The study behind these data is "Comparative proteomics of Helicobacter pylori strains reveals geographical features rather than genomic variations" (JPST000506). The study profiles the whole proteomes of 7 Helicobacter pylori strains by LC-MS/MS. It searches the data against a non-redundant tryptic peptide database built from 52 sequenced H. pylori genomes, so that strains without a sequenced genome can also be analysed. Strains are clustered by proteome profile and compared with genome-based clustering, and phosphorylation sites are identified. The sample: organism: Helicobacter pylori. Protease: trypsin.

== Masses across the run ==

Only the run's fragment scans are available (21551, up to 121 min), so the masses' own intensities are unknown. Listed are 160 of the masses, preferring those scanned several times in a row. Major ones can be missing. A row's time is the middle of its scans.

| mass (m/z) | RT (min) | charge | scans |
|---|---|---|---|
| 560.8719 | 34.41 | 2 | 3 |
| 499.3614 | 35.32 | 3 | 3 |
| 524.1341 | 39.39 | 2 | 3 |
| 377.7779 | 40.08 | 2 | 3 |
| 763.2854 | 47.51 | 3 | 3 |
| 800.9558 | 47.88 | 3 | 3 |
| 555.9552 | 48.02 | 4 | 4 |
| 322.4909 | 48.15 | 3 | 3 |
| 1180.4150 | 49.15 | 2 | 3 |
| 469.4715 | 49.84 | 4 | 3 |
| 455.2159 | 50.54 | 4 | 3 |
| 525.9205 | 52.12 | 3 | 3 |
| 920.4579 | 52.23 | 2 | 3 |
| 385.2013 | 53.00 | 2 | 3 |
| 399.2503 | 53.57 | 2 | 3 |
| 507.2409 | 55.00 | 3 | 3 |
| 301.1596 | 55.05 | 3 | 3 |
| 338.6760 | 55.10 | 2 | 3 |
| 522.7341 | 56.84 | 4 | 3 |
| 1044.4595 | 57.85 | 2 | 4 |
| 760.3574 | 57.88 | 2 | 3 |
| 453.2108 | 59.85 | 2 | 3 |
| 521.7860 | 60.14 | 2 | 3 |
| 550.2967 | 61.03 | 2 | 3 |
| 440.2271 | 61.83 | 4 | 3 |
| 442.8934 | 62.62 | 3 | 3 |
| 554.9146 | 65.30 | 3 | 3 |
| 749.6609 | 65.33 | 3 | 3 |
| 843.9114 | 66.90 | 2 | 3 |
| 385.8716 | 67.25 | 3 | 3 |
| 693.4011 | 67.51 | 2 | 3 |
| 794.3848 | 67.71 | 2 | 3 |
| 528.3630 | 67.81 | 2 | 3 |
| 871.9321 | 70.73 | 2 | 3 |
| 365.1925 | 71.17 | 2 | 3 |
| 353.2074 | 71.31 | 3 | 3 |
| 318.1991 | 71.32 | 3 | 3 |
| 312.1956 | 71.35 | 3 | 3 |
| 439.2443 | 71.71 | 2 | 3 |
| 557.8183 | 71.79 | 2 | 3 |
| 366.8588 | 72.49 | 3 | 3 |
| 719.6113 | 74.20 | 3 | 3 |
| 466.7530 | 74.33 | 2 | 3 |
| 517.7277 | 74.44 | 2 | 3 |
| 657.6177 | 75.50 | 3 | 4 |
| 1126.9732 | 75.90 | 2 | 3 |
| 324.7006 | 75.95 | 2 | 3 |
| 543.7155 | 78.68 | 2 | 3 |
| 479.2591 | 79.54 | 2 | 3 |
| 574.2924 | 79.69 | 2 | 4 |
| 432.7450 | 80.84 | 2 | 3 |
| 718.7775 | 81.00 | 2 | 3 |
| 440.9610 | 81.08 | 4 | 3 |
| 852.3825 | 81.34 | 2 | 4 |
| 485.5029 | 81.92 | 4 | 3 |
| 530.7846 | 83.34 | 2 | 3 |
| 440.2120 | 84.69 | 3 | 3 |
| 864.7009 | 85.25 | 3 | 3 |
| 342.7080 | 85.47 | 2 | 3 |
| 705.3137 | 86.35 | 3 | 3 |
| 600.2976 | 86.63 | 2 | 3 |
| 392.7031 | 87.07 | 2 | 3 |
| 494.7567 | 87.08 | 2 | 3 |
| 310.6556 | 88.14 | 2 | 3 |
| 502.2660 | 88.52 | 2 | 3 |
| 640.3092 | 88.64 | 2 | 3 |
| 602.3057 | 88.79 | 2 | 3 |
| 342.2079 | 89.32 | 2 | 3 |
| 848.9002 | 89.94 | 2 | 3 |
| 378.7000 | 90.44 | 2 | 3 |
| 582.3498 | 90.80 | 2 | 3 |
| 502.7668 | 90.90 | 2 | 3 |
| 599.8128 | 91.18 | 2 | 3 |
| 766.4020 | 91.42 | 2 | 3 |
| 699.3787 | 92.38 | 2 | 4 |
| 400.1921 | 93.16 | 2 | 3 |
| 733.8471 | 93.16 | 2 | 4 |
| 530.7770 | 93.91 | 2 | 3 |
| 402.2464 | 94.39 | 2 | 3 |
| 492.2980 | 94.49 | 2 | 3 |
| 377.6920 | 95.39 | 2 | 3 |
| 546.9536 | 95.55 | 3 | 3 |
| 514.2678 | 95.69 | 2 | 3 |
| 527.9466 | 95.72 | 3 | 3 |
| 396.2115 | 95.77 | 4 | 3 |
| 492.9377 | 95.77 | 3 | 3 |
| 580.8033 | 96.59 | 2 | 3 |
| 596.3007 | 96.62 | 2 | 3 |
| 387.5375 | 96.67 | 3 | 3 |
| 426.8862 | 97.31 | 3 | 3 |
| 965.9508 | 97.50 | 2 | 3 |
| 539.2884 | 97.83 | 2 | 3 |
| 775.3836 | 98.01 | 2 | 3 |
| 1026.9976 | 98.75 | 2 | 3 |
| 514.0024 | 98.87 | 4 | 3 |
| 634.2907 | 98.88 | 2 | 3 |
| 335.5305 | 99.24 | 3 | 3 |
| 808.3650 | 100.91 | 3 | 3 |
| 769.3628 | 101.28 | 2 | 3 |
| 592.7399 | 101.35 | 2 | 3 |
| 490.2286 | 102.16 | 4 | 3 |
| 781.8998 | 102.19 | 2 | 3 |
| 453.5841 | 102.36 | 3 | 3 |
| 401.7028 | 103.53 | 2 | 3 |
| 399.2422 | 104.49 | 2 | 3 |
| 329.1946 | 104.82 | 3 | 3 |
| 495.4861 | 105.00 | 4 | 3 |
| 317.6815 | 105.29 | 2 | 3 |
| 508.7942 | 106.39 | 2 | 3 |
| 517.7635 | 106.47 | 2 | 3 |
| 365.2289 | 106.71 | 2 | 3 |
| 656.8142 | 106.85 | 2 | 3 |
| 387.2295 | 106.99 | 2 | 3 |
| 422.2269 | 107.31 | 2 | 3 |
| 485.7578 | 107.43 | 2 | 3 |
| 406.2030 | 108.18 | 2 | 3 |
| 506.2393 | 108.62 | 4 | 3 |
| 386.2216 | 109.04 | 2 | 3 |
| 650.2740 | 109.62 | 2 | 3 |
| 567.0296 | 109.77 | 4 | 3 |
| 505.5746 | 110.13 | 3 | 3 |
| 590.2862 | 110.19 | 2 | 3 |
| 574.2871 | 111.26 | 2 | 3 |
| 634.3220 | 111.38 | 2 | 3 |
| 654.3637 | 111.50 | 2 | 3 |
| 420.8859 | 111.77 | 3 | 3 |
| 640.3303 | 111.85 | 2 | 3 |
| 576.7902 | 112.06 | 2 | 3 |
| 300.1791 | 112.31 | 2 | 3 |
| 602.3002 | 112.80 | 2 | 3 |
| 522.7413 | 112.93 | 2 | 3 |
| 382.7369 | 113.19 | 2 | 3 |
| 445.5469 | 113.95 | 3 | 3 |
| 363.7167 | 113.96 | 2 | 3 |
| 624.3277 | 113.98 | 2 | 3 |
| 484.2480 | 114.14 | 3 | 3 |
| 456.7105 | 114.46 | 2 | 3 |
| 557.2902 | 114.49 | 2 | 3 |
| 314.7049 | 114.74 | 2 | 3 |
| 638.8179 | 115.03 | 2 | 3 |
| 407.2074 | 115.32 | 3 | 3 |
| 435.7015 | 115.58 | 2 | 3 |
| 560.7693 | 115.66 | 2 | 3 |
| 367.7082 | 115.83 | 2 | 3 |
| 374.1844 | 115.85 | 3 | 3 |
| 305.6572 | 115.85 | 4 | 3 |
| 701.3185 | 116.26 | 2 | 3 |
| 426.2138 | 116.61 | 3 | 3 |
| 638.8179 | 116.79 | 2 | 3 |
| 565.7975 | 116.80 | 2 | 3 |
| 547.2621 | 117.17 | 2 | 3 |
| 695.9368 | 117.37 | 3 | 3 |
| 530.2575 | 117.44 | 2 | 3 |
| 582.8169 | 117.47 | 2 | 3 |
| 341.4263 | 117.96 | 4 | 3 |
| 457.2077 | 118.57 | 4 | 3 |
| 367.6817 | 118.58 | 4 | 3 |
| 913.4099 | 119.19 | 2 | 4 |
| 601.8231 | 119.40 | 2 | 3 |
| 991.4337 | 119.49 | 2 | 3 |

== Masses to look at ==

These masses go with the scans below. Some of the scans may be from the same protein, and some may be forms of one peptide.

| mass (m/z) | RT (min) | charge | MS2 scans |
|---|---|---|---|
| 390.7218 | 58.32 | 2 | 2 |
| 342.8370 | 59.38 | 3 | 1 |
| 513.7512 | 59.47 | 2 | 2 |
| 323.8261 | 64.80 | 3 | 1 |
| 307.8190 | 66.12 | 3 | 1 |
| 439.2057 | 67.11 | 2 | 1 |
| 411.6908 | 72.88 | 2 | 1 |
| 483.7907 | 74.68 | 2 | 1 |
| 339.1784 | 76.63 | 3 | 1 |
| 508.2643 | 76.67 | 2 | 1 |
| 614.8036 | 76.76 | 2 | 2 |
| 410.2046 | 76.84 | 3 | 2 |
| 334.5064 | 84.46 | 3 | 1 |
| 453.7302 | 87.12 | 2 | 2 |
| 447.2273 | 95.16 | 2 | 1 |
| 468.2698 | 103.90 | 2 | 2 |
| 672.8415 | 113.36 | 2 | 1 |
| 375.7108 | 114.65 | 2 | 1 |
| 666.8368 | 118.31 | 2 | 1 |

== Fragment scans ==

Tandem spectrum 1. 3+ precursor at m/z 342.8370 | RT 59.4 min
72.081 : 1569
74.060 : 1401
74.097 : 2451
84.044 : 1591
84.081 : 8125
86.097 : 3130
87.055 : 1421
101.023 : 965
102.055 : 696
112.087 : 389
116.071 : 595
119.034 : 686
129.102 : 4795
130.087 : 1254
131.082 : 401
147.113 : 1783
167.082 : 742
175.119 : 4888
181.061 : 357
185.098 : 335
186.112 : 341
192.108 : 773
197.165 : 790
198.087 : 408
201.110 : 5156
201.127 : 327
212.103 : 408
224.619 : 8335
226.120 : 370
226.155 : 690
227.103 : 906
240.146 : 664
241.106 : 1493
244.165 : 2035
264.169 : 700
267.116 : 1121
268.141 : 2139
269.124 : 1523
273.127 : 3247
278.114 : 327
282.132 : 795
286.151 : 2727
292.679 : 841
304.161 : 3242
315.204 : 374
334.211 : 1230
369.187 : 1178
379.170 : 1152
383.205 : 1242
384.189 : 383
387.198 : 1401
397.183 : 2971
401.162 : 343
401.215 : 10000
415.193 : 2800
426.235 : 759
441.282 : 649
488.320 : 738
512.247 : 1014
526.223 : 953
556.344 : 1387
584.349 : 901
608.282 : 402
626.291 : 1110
Identified fragments: Imm-E-H2O (84.044) | Imm-N (87.055) | a1 (102.055) | Imm-R-NH3 (112.087) | y1 (175.119) | y3-H2O 2+ (192.108) | y3 2+ (201.110) | b2-H2O (268.141) | b2-NH3 (269.124) | b2 (286.151) | y2 (304.161) | y3-H2O (383.205) | y3-NH3 (384.189) | a3 (387.198) | b3-H2O (397.183) | y3 (401.215) | b3 (415.193) | b4 (512.247) | b5-H2O (608.282) | b5 (626.291)
Likeliest peptide: EREPNPER
Assignment confidence: 0.99
Source protein: Phospho-2-dehydro-3-deoxyheptonate aldolase (F7218_07595, A0A7K1P245)

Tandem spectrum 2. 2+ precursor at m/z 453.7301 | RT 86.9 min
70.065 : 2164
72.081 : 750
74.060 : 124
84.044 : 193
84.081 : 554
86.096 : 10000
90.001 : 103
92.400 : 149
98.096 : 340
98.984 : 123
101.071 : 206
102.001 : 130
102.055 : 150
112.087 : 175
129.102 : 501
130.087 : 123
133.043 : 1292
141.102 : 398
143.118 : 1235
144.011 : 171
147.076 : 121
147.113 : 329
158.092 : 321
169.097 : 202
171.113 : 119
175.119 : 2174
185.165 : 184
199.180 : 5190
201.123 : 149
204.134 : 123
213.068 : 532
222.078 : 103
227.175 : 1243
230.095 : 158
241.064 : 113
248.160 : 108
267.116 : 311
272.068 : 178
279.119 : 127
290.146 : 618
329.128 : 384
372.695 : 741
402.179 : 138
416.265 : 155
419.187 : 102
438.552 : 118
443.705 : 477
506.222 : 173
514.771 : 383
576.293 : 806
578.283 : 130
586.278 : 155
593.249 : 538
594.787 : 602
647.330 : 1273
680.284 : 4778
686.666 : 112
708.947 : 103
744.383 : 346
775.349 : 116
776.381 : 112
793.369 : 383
Identified fragments: Imm-E-H2O (84.044) | Imm-L/I (86.096) | Imm-E (102.055) | Imm-R-NH3 (112.087) | y1-NH3 (158.092) | y1 (175.119) | a2 (199.180) | internal LS (201.123) | b2 (227.175) | y2 (290.146) | y3 (419.187) | y4 (506.222) | y5 (593.249) | y6 (680.284) | y7 (793.369)
Likeliest peptide: LLSSSEDR
Assignment confidence: 0.99
Source protein: 3,4-dihydroxy-2-butanone 4-phosphate synthase (ribB, A0A1Q9J9M0)
Further peaks fit a co-eluting peptide: C[+57.0215]PAC[+57.0215]QLR [z=2] - b3 (329.128) | y4 (576.293) | y5 (647.330) | y6 (744.383)

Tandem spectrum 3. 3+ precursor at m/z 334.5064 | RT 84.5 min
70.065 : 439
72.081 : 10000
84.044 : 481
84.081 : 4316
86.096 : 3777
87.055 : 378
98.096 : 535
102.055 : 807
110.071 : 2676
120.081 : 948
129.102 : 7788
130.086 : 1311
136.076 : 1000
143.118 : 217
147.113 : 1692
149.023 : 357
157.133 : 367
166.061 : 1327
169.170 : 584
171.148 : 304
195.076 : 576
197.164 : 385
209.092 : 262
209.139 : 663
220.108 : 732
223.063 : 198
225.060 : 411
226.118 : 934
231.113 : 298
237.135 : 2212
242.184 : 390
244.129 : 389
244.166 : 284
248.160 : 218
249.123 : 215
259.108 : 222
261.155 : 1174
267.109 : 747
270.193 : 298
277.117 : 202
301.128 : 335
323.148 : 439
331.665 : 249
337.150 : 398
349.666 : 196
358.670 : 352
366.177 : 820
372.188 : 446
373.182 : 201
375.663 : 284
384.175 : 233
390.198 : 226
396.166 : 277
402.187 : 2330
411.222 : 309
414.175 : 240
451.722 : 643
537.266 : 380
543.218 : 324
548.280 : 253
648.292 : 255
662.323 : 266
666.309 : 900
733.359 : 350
Identified fragments: Imm-V (72.081) | Imm-E-H2O (84.044) | Imm-K-NH3 (84.081) | Imm-N (87.055) | Imm-E (102.055) | Imm-H (110.071) | Imm-F (120.081) | y1-H2O (129.102) | y1-NH3 (130.086) | y1 (147.113) | a2 (171.148) | y2-NH3 (244.129) | y2 (261.155) | internal VHE (366.177) | y3-H2O (372.188) | y3 (390.198) | internal HEF-H2O (396.166) | y6 2+ (402.187) | internal HEF (414.175) | y7 2+ (451.722) | y4 (537.266) | internal HEFE (543.218) | y5-H2O (648.292) | y5 (666.309)
Likeliest peptide: VVHEFENK
Assignment confidence: 0.99
Source protein: Glycosyltransferase (HG562_00490, A0AAE7TRV9)

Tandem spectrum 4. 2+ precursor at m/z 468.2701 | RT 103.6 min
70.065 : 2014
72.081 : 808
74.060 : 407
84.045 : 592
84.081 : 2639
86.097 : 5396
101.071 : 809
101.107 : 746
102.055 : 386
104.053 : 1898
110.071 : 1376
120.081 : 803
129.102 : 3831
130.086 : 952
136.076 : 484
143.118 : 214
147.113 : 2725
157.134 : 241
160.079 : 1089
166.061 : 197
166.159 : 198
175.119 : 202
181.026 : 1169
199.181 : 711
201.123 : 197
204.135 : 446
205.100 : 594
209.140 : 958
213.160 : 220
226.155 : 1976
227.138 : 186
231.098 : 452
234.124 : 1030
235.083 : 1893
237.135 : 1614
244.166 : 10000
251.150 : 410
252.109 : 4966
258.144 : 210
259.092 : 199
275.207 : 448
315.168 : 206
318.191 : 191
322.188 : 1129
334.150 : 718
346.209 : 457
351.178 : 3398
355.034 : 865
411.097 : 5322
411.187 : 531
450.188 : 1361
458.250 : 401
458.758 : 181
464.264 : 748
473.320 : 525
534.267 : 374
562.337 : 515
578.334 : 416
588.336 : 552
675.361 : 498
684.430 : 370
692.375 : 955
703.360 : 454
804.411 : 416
Identified fragments: Imm-P (70.065) | Imm-V (72.081) | Imm-K-NH3 (84.081) | Imm-L/I (86.097) | Imm-K (101.107) | Imm-H (110.071) | y1-H2O (129.102) | y1-NH3 (130.086) | y1 (147.113) | internal HV-CO (209.140) | internal VI (213.160) | y2-H2O (226.155) | y2-NH3 (227.138) | b2-NH3 (235.083) | internal HV (237.135) | y2 (244.166) | b2 (252.109) | b3-NH3 (334.150) | b3 (351.178) | b4 (464.264) | y6 (684.430) | b6 (692.375)
Likeliest peptide: NHVILDPK
Assignment confidence: 0.99
Source protein: Glycine--tRNA ligase beta subunit (glyS, P56454)

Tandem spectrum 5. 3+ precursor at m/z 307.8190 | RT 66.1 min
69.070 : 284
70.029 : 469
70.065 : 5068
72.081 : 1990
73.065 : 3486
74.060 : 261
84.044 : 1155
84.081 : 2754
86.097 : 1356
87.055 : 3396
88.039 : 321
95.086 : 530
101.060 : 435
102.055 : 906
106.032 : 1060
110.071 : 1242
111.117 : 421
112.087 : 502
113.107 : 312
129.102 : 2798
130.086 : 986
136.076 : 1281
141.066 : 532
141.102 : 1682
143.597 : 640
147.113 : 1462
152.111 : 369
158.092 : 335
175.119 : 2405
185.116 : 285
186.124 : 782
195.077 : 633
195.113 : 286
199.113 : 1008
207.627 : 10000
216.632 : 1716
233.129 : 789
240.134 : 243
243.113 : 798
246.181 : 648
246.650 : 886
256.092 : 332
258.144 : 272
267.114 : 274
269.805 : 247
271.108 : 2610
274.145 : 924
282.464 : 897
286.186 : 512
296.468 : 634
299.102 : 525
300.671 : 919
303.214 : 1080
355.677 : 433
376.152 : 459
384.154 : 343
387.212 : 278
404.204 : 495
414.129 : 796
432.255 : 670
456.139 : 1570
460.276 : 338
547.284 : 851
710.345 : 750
Identified fragments: Imm-P (70.065) | Imm-E-H2O (84.044) | Imm-K-NH3 (84.081) | a1 (87.055) | Imm-D (88.039) | Imm-E (102.055) | Imm-R-NH3 (112.087) | Imm-Y (136.076) | y2-NH3 2+ (143.597) | y2 2+ (152.111) | y1-NH3 (158.092) | y1 (175.119) | b2-NH3 (195.077) | y3-H2O 2+ (207.627) | y3 2+ (216.632) | internal EK-H2O (240.134) | internal EK (258.144) | y6 3+ (269.805) | y4 2+ (274.145) | y2-NH3 (286.186) | y2 (303.214) | y5 2+ (355.677) | internal PYD (376.152) | y6 2+ (404.204) | y3 (432.255) | y4 (547.284) | y5 (710.345)
Likeliest peptide: NPYDEKR
Assignment confidence: 0.99
Source protein: Flagellar motor-switch protein (NCTC13094_00246, A0A377RP45)

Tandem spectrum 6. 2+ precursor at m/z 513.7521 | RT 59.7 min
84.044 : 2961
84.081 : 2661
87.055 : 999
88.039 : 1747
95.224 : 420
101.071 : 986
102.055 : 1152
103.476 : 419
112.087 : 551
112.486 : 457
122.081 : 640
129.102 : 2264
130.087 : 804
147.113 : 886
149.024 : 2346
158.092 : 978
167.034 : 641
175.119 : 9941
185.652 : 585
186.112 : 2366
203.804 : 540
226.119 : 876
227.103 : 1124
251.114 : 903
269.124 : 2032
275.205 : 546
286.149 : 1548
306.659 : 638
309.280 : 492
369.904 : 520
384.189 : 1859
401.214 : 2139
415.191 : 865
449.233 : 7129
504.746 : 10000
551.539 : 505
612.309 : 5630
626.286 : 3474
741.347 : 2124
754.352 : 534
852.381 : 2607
Same neutral mass as scan 1, in a different charge state and at about the same time. Shared peaks include scan 1's b2, b3, b5, y1 and y3.
Identified fragments: Imm-E-H2O (84.044) | Imm-N (87.055) | a1 (102.055) | Imm-R-NH3 (112.087) | y1-NH3 (158.092) | y1 (175.119) | internal EP (227.103) | b2-NH3 (269.124) | b2 (286.149) | y5 2+ (306.659) | y3-NH3 (384.189) | y3 (401.214) | b3 (415.191) | y7 2+ (449.233) | precursor-H2O 2+ (504.746) | y5 (612.309) | b5 (626.286) | y6 (741.347) | b7 (852.381)
Likeliest peptide: EREPNPER
Assignment confidence: 0.98
Source protein: Phospho-2-dehydro-3-deoxyheptonate aldolase (F7218_07595, A0A7K1P245)

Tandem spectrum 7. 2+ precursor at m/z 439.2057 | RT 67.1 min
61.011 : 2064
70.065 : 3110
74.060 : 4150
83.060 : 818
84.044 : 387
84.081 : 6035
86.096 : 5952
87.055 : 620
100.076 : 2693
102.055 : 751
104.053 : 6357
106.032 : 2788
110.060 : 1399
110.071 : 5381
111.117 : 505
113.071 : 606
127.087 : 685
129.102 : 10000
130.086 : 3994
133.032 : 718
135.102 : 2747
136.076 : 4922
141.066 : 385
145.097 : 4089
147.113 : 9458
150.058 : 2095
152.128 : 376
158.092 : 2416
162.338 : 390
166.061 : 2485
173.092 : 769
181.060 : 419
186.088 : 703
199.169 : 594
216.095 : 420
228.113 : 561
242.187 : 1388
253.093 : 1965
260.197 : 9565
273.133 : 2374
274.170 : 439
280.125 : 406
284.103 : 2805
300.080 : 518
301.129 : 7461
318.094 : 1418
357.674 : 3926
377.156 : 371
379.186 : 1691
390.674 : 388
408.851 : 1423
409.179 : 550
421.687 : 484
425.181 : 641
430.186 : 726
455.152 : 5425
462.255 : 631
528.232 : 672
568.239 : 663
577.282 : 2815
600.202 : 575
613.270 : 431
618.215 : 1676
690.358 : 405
Identified fragments: Imm-K-NH3 (84.081) | Imm-L/I (86.096) | Imm-H (110.071) | y1-H2O (129.102) | y1-NH3 (130.086) | Imm-Y (136.076) | y1 (147.113) | y2-H2O (242.187) | internal HD (253.093) | y2 (260.197) | a2 (273.133) | internal DSD-H2O (300.080) | b2 (301.129) | internal DSD (318.094) | y6 2+ (357.674) | internal HDSD (455.152) | y4 (462.255) | y5 (577.282) | b5-H2O (600.202) | b5 (618.215)
Likeliest peptide: YHDSDLK
Assignment confidence: 0.98
Source protein: RelA/SpoT family protein (HGK51_03790, A0ABD7CC42)

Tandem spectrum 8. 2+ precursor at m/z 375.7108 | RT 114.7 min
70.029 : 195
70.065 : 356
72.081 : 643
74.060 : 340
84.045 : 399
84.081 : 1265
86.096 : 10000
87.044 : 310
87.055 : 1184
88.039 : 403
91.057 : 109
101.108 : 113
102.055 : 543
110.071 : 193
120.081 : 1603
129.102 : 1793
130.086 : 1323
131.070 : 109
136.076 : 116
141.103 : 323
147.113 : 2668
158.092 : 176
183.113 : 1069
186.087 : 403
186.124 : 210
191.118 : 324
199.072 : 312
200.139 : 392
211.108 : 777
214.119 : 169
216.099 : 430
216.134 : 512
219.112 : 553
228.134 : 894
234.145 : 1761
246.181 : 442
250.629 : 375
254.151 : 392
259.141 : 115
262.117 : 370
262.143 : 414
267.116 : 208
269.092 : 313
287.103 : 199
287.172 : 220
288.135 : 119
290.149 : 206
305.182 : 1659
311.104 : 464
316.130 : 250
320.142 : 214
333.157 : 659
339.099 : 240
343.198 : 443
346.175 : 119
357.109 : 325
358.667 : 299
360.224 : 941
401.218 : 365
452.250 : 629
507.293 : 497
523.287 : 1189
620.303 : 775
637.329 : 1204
Identified fragments: Imm-K-NH3 (84.081) | Imm-L/I (86.096) | Imm-N (87.055) | Imm-K (101.108) | Imm-F (120.081) | y1-H2O (129.102) | y1-NH3 (130.086) | y1 (147.113) | internal NA-CO (158.092) | internal NA (186.087) | internal AF-CO (191.118) | a2 (200.139) | b2-NH3 (211.108) | y2-H2O (216.134) | internal AF (219.112) | b2 (228.134) | y2 (234.145) | y3-H2O (287.172) | internal AFA (290.149) | y3 (305.182) | internal NAF (333.157) | y4 (452.250) | y5 (523.287) | y6-NH3 (620.303) | y6 (637.329)
Likeliest peptide: LNAFASK
Assignment confidence: 0.98
Source protein: RelA/SpoT family protein (HGK51_03790, A0ABD7CC42)

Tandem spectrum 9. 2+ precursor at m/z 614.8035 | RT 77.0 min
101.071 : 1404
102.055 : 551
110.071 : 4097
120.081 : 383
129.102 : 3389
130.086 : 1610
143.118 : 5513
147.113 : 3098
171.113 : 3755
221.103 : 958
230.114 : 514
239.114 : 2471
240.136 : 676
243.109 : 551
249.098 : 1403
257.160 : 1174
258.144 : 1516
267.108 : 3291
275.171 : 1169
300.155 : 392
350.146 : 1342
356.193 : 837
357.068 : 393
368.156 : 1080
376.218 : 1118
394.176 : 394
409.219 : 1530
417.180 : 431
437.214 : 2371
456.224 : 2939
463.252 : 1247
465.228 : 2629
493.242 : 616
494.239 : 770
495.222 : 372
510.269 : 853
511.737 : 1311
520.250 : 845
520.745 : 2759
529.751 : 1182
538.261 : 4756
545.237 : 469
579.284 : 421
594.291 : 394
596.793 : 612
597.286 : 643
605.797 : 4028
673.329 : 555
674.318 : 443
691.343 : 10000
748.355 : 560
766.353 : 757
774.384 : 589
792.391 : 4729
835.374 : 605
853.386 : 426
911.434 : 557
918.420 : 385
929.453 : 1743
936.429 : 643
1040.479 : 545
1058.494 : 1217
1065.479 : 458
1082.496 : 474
Identified fragments: Imm-Q (101.071) | Imm-E (102.055) | Imm-H (110.071) | y1-H2O (129.102) | y1-NH3 (130.086) | a2 (143.118) | y1 (147.113) | b2 (171.113) | internal HT-H2O (221.103) | internal TQ (230.114) | internal HT (239.114) | internal EH-H2O (249.098) | y2-H2O (257.160) | y2-NH3 (258.144) | internal EH (267.108) | y2 (275.171) | b3 (300.155) | internal EHT-H2O (350.146) | internal EHT (368.156) | y3 (376.218) | a4 (409.219) | internal TPMS (417.180) | b4 (437.214) | y8-H2O 2+ (456.224) | y4 (463.252) | y8 2+ (465.228) | a5 (510.269) | b5-H2O (520.250) | y9-H2O 2+ (520.745) | y9 2+ (529.751) | b5 (538.261) | internal PMSTQ (545.237) | y10 2+ (579.284) | y5 (594.291) | precursor-H2O 2+ (605.797) | y6-H2O (673.329) | y6-NH3 (674.318) | y6 (691.343) | b7 (766.353) | y7-H2O (774.384) | y7 (792.391) | b8-H2O (835.374) | b8 (853.386) | y8-H2O (911.434) | y8 (929.453) | b9-H2O (936.429) | y9-H2O (1040.479) | y9 (1058.494) | b10 (1082.496)
Likeliest peptide: AVEHTPMSTQK
Assignment confidence: 0.75

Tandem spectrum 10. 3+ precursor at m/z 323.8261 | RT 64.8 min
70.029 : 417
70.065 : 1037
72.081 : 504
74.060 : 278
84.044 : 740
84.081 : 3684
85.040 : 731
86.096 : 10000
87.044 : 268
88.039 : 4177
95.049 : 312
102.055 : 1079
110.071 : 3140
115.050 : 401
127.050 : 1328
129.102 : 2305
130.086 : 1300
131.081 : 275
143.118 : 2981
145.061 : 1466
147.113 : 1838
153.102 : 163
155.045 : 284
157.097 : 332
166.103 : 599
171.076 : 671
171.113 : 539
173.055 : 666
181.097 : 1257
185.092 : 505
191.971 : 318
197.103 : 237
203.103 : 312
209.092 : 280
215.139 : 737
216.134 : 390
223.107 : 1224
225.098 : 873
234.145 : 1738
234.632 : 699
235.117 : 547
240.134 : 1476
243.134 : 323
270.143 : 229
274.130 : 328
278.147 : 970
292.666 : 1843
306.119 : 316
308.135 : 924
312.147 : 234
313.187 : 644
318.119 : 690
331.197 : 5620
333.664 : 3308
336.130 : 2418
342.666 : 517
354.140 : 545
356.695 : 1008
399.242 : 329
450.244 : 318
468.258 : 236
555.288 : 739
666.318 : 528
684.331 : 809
Identified fragments: Imm-P (70.065) | y1 2+ (74.060) | Imm-E-H2O (84.044) | Imm-K-NH3 (84.081) | Imm-L/I (86.096) | a1 (88.039) | Imm-E (102.055) | Imm-H (110.071) | y1-H2O (129.102) | y1-NH3 (130.086) | internal GL-CO (143.118) | a2 (145.061) | y1 (147.113) | b2-H2O (155.045) | y3-H2O 2+ (157.097) | y3 2+ (166.103) | internal GL (171.113) | b2 (173.055) | internal PS (185.092) | internal SH-CO (197.103) | internal LE-CO (215.139) | y2-H2O (216.134) | internal SH (225.098) | y2 (234.145) | y4 2+ (234.632) | internal HP (235.117) | internal LE (243.134) | y5 2+ (278.147) | y3-H2O (313.187) | y3 (331.197) | y6-H2O 2+ (333.664) | internal ESH-H2O (336.130) | y6 2+ (342.666) | internal ESH (354.140) | y4-H2O (450.244) | y4 (468.258) | y5 (555.288) | y6-H2O (666.318) | y6 (684.331)
Likeliest peptide: DGLESHPSK
Assignment confidence: 0.99
Source protein: Fibronectin type-III domain-containing protein (B0X56_01120, A0ABD6QYU7)

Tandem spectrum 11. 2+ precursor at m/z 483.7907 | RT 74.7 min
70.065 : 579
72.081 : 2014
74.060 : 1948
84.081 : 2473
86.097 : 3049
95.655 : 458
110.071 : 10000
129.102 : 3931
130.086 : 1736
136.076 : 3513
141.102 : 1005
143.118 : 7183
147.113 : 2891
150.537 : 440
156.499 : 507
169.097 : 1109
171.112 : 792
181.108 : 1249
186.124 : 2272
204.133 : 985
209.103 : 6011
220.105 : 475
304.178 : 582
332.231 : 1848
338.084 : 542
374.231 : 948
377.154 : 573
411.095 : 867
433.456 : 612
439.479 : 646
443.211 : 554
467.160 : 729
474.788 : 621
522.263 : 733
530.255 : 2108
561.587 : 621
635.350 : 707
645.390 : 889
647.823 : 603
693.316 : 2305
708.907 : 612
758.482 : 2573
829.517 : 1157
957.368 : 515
Identified fragments: Imm-K-NH3 (84.081) | Imm-L/I (86.097) | Imm-H (110.071) | y1-H2O (129.102) | y1-NH3 (130.086) | y1 (147.113) | a2 (181.108) | b2 (209.103) | b3-H2O (304.178) | y2 (332.231) | precursor-H2O 2+ (474.788) | b5 (522.263) | b6 (635.350) | y5 (645.390) | y6 (758.482) | y7 (829.517)
Likeliest peptide: HALEALK[+57.0215]K
Assignment confidence: 0.75
Source protein: 2-oxoacid:acceptor oxidoreductase family protein (oorC, A0A0J8K0E3), if the peptide is right

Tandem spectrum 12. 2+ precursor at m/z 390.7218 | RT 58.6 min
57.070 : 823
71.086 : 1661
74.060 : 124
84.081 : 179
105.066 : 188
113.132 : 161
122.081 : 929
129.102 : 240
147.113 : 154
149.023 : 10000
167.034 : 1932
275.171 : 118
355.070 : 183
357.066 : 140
Identified fragments: no assignments
Likeliest peptide: unassigned

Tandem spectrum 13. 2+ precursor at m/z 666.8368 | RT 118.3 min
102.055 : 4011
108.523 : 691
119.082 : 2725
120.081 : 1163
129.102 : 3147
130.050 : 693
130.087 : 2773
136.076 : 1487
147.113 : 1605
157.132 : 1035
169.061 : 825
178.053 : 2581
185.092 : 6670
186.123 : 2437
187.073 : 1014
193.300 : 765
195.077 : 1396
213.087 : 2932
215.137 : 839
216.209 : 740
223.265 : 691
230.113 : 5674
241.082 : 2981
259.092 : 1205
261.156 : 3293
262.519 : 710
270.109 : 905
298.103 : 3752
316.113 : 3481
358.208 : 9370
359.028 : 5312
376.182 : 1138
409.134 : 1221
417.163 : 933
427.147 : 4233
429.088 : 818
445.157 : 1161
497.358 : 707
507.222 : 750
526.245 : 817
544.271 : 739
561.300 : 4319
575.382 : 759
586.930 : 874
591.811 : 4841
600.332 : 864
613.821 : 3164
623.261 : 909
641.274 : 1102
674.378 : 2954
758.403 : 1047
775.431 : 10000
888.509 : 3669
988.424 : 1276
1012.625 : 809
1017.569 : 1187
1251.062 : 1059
Identified fragments: a1 (102.055) | y1-H2O (129.102) | y1-NH3 (130.087) | y1 (147.113) | b2-H2O (169.061) | b2 (187.073) | internal IT (215.137) | internal EE-H2O (241.082) | internal EE (259.092) | y2 (261.156) | b3-H2O (298.103) | b3 (316.113) | y3 (376.182) | a4 (417.163) | b4-H2O (427.147) | b4 (445.157) | y4-NH3 (544.271) | y4 (561.300) | b6-H2O (641.274) | y5 (674.378) | y6-NH3 (758.403) | y6 (775.431) | y7 (888.509) | y8 (1017.569)
Likeliest peptide: EGEEITIK[+57.0215]DNK
Assignment confidence: 0.70
Source protein: Isocitrate dehydrogenase [NADP] (icd, P56063), if the peptide is right

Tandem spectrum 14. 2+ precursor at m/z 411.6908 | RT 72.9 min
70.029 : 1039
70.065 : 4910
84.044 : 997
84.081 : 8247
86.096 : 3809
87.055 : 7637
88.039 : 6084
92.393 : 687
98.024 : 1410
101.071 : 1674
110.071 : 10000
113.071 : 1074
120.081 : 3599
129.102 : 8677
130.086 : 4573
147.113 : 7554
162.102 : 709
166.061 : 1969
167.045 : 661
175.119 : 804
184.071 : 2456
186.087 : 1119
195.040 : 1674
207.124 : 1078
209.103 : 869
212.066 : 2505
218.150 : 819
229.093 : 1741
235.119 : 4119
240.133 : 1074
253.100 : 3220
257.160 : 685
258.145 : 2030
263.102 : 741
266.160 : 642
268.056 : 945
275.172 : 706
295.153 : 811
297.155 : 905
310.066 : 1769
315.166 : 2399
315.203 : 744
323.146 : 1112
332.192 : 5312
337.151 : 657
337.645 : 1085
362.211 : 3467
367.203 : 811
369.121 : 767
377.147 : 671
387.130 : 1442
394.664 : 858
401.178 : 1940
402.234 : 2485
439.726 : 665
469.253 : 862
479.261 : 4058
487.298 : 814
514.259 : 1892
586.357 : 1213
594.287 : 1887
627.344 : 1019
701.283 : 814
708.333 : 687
Identified fragments: Imm-Q-NH3 (84.044) | Imm-K-NH3 (84.081) | a1 (87.055) | Imm-D (88.039) | Imm-Q (101.071) | Imm-F (120.081) | y1-H2O (129.102) | y1-NH3 (130.086) | y1 (147.113) | b2-NH3 (212.066) | b2 (229.093) | y4 2+ (240.133) | y2-H2O (257.160) | y2-NH3 (258.145) | y2 (275.172) | y3-NH3 (315.166) | y3 (332.192) | internal NDF (377.147) | y4 (479.261) | y5 (594.287) | y6 (708.333)
Likeliest peptide: NNDFGQK
Assignment confidence: 0.99
Source protein: Phospho-2-dehydro-3-deoxyheptonate aldolase (F7218_07595, A0A7K1P245)

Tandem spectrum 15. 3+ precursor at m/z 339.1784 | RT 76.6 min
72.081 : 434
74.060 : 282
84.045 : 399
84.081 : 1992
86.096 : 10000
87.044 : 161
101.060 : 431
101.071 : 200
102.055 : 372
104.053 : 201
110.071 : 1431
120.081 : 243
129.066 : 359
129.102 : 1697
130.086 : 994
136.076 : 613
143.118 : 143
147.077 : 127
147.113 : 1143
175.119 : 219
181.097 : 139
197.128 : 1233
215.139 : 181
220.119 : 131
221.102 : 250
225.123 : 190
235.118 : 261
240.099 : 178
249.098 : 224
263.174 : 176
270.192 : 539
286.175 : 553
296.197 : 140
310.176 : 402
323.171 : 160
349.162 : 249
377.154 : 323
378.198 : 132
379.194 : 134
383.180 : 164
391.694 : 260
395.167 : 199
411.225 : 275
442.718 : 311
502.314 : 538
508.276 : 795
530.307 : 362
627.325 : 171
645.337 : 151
Identified fragments: y1 2+ (74.060) | Imm-E-H2O (84.045) | Imm-K-NH3 (84.081) | Imm-L/I (86.096) | Imm-Q (101.071) | Imm-E (102.055) | Imm-H (110.071) | y1-H2O (129.102) | y1-NH3 (130.086) | Imm-Y (136.076) | y2-NH3 2+ (147.077) | y1 (147.113) | a2 (215.139) | b2-H2O (225.123) | internal HP (235.118) | y2 (310.176) | y5 2+ (323.171) | internal EQH-H2O (377.154) | y6-H2O 2+ (378.198) | internal EQH (395.167) | y3 (411.225) | y7-H2O 2+ (442.718) | y4 (508.276) | y5-H2O (627.325) | y5 (645.337)
Likeliest peptide: IEQHPTYK
Assignment confidence: 0.99
Source protein: Phospho-2-dehydro-3-deoxyheptonate aldolase (F7218_07595, A0A7K1P245)

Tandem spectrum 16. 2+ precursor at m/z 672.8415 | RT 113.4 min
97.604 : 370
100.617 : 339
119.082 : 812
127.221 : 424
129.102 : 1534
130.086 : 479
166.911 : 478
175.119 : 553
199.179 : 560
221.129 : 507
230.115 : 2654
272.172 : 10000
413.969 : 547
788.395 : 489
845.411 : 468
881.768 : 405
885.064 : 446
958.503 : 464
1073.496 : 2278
Identified fragments: y1 (175.119) | y2 (272.172) | y7 (788.395) | y8 (845.411) | b9 (958.503) | b10 (1073.496)
Likeliest peptide: KEELGVSSQDPR
Assignment confidence: 0.90
Source protein: RelA/SpoT family protein (HGK51_03790, A0ABD7CC42)

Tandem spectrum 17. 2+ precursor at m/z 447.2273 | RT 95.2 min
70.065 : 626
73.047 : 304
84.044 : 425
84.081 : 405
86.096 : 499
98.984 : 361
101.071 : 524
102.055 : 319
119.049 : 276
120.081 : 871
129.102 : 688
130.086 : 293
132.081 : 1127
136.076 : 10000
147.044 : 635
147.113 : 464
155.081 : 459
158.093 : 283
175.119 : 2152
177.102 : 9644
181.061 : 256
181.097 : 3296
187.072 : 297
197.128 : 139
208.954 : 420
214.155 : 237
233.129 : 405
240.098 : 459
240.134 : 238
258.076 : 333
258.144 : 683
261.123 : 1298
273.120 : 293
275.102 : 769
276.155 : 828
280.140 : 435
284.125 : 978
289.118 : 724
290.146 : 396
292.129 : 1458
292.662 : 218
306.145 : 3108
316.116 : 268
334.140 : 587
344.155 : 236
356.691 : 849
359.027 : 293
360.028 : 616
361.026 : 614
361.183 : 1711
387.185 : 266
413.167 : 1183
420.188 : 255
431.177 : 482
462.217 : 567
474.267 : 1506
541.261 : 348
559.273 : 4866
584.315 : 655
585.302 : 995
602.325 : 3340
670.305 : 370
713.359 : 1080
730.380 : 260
Identified fragments: Imm-Q-NH3 (84.044) | Imm-L/I (86.096) | Imm-Q (101.071) | Imm-Y (136.076) | y1-NH3 (158.093) | y1 (175.119) | y2-NH3 (273.120) | b2-NH3 (275.102) | y2 (290.146) | b2 (292.129) | y5-H2O 2+ (292.662) | y3-NH3 (344.155) | y6-H2O 2+ (356.691) | y3 (361.183) | b3 (420.188) | y4 (474.267) | y5-H2O (584.315) | y5-NH3 (585.302) | y5 (602.325) | y6-NH3 (713.359) | y6 (730.380)
Likeliest peptide: YQQIADR
Assignment confidence: 0.99
Source protein: Phospho-2-dehydro-3-deoxyheptonate aldolase (F7218_07595, A0A7K1P245)

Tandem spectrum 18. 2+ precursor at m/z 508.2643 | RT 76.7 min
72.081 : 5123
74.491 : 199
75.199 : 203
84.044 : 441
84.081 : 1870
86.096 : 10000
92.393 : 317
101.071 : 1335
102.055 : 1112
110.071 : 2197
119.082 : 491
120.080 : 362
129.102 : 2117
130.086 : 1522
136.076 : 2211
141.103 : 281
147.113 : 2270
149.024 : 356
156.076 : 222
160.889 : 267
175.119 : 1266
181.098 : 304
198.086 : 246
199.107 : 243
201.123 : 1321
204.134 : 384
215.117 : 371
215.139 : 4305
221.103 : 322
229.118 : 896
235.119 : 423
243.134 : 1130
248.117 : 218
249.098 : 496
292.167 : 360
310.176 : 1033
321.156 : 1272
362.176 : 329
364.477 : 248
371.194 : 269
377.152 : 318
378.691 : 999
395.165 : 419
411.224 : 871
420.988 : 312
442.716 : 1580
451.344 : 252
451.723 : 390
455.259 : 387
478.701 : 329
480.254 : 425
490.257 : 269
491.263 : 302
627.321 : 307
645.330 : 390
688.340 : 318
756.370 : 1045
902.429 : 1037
Same neutral mass as scan 15, at another charge and at about the same time. Shared peaks include scan 15's y1, y2, y3 and y5.
Identified fragments: Imm-E-H2O (84.044) | Imm-K-NH3 (84.081) | Imm-L/I (86.096) | Imm-Q (101.071) | Imm-E (102.055) | Imm-H (110.071) | y1-H2O (129.102) | y1-NH3 (130.086) | Imm-Y (136.076) | y1 (147.113) | internal PT-H2O (181.098) | internal PT (199.107) | a2 (215.139) | internal HP (235.119) | b2 (243.134) | y2-H2O (292.167) | y2 (310.176) | b3 (371.194) | y6-NH3 2+ (378.691) | internal EQH (395.165) | y3 (411.224) | y7-H2O 2+ (442.716) | y7 2+ (451.723) | y5-H2O (627.321) | y5 (645.330) | b6-H2O (688.340) | y6-NH3 (756.370) | y7 (902.429)
Likeliest peptide: IEQHPTYK
Assignment confidence: 0.98
Source protein: Phospho-2-dehydro-3-deoxyheptonate aldolase (F7218_07595, A0A7K1P245)

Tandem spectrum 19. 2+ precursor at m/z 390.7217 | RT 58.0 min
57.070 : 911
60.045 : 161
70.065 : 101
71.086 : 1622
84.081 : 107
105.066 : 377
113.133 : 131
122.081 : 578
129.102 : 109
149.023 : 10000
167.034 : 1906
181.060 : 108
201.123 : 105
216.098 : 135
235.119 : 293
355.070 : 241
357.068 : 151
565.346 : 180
Identified fragments: no assignments
Likeliest peptide: not identified

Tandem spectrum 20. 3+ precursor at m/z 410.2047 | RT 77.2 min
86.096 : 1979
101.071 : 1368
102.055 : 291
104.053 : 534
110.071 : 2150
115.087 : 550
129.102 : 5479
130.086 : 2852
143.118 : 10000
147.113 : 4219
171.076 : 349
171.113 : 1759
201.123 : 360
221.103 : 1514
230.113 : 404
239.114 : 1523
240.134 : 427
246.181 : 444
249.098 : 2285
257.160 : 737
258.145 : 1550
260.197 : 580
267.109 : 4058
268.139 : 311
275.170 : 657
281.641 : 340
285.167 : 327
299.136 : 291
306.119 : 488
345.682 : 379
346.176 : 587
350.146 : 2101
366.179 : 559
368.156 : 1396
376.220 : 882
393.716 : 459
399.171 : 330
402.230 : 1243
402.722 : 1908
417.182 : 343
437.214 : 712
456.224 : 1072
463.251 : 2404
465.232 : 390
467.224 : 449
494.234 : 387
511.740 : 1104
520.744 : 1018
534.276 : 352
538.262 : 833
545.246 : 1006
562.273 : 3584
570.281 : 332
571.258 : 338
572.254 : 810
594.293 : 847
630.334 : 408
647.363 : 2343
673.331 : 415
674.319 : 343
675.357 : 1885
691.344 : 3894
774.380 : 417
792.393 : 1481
Identified fragments: Imm-Q (101.071) | Imm-E (102.055) | Imm-M (104.053) | Imm-H (110.071) | y1-H2O (129.102) | y1-NH3 (130.086) | a2 (143.118) | y1 (147.113) | b2 (171.113) | internal HT-H2O (221.103) | internal TQ (230.113) | internal HT (239.114) | internal EH-H2O (249.098) | y2-H2O (257.160) | y2-NH3 (258.145) | internal EH (267.109) | y2 (275.170) | y6 2+ (346.176) | internal EHT-H2O (350.146) | internal VEH (366.179) | internal EHT (368.156) | y3 (376.220) | internal TPMS (417.182) | b4 (437.214) | y8-H2O 2+ (456.224) | y4 (463.251) | y8 2+ (465.232) | internal VEHT (467.224) | y9-H2O 2+ (520.744) | b5 (538.262) | y10-H2O 2+ (570.281) | y5 (594.293) | y6-H2O (673.331) | y6-NH3 (674.319) | y6 (691.344) | y7-H2O (774.380) | y7 (792.393)
Likeliest peptide: AVEHTPMSTQK
Assignment confidence: 0.75

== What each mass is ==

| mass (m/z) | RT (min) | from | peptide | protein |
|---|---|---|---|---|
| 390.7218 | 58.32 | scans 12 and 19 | no label | - |
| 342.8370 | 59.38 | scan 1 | EREPNPER | Phospho-2-dehydro-3-deoxyheptonate aldolase (A0A7K1P245) |
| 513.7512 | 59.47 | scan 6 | EREPNPER | Phospho-2-dehydro-3-deoxyheptonate aldolase (A0A7K1P245) |
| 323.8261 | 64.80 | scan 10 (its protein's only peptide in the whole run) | DGLESHPSK | Fibronectin type-III domain-containing protein (A0ABD6QYU7) (rests on one peptide) |
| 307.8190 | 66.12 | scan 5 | NPYDEKR | Flagellar motor-switch protein (A0A377RP45) |
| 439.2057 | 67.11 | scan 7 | YHDSDLK | RelA/SpoT family protein (A0ABD7CC42) |
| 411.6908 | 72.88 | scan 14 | NNDFGQK | Phospho-2-dehydro-3-deoxyheptonate aldolase (A0A7K1P245) |
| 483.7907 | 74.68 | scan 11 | HALEALK[+57.0215]K (uncertain) | oorC, if the peptide is right |
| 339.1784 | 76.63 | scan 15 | IEQHPTYK | Phospho-2-dehydro-3-deoxyheptonate aldolase (A0A7K1P245) |
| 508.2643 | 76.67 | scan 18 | IEQHPTYK | Phospho-2-dehydro-3-deoxyheptonate aldolase (A0A7K1P245) |
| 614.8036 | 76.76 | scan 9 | AVEHTPMSTQK (uncertain) | - |
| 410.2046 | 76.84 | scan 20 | AVEHTPMSTQK (uncertain) | - |
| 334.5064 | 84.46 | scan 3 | VVHEFENK | Glycosyltransferase (A0AAE7TRV9) |
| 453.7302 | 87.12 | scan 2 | LLSSSEDR | ribB |
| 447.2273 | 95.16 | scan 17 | YQQIADR | Phospho-2-dehydro-3-deoxyheptonate aldolase (A0A7K1P245) |
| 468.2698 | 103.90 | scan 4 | NHVILDPK | glyS |
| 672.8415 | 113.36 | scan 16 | KEELGVSSQDPR | RelA/SpoT family protein (A0ABD7CC42) |
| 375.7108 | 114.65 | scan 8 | LNAFASK | RelA/SpoT family protein (A0ABD7CC42) |
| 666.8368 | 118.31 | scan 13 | EGEEITIK[+57.0215]DNK (uncertain) | icd, if the peptide is right |

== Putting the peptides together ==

- Scans 1, 6, 14, 15, 17 and 18: 4 peptides of Phospho-2-dehydro-3-deoxyheptonate aldolase (F7218_07595, A0A7K1P245). These scans cover residues 16-23, 145-152 and 191-204 of its 449 residues.
- Scans 7, 8 and 16: 3 peptides of RelA/SpoT family protein (HGK51_03790, A0ABD7CC42). These scans cover residues 127-138, 240-246 and 393-399 of its 776 residues.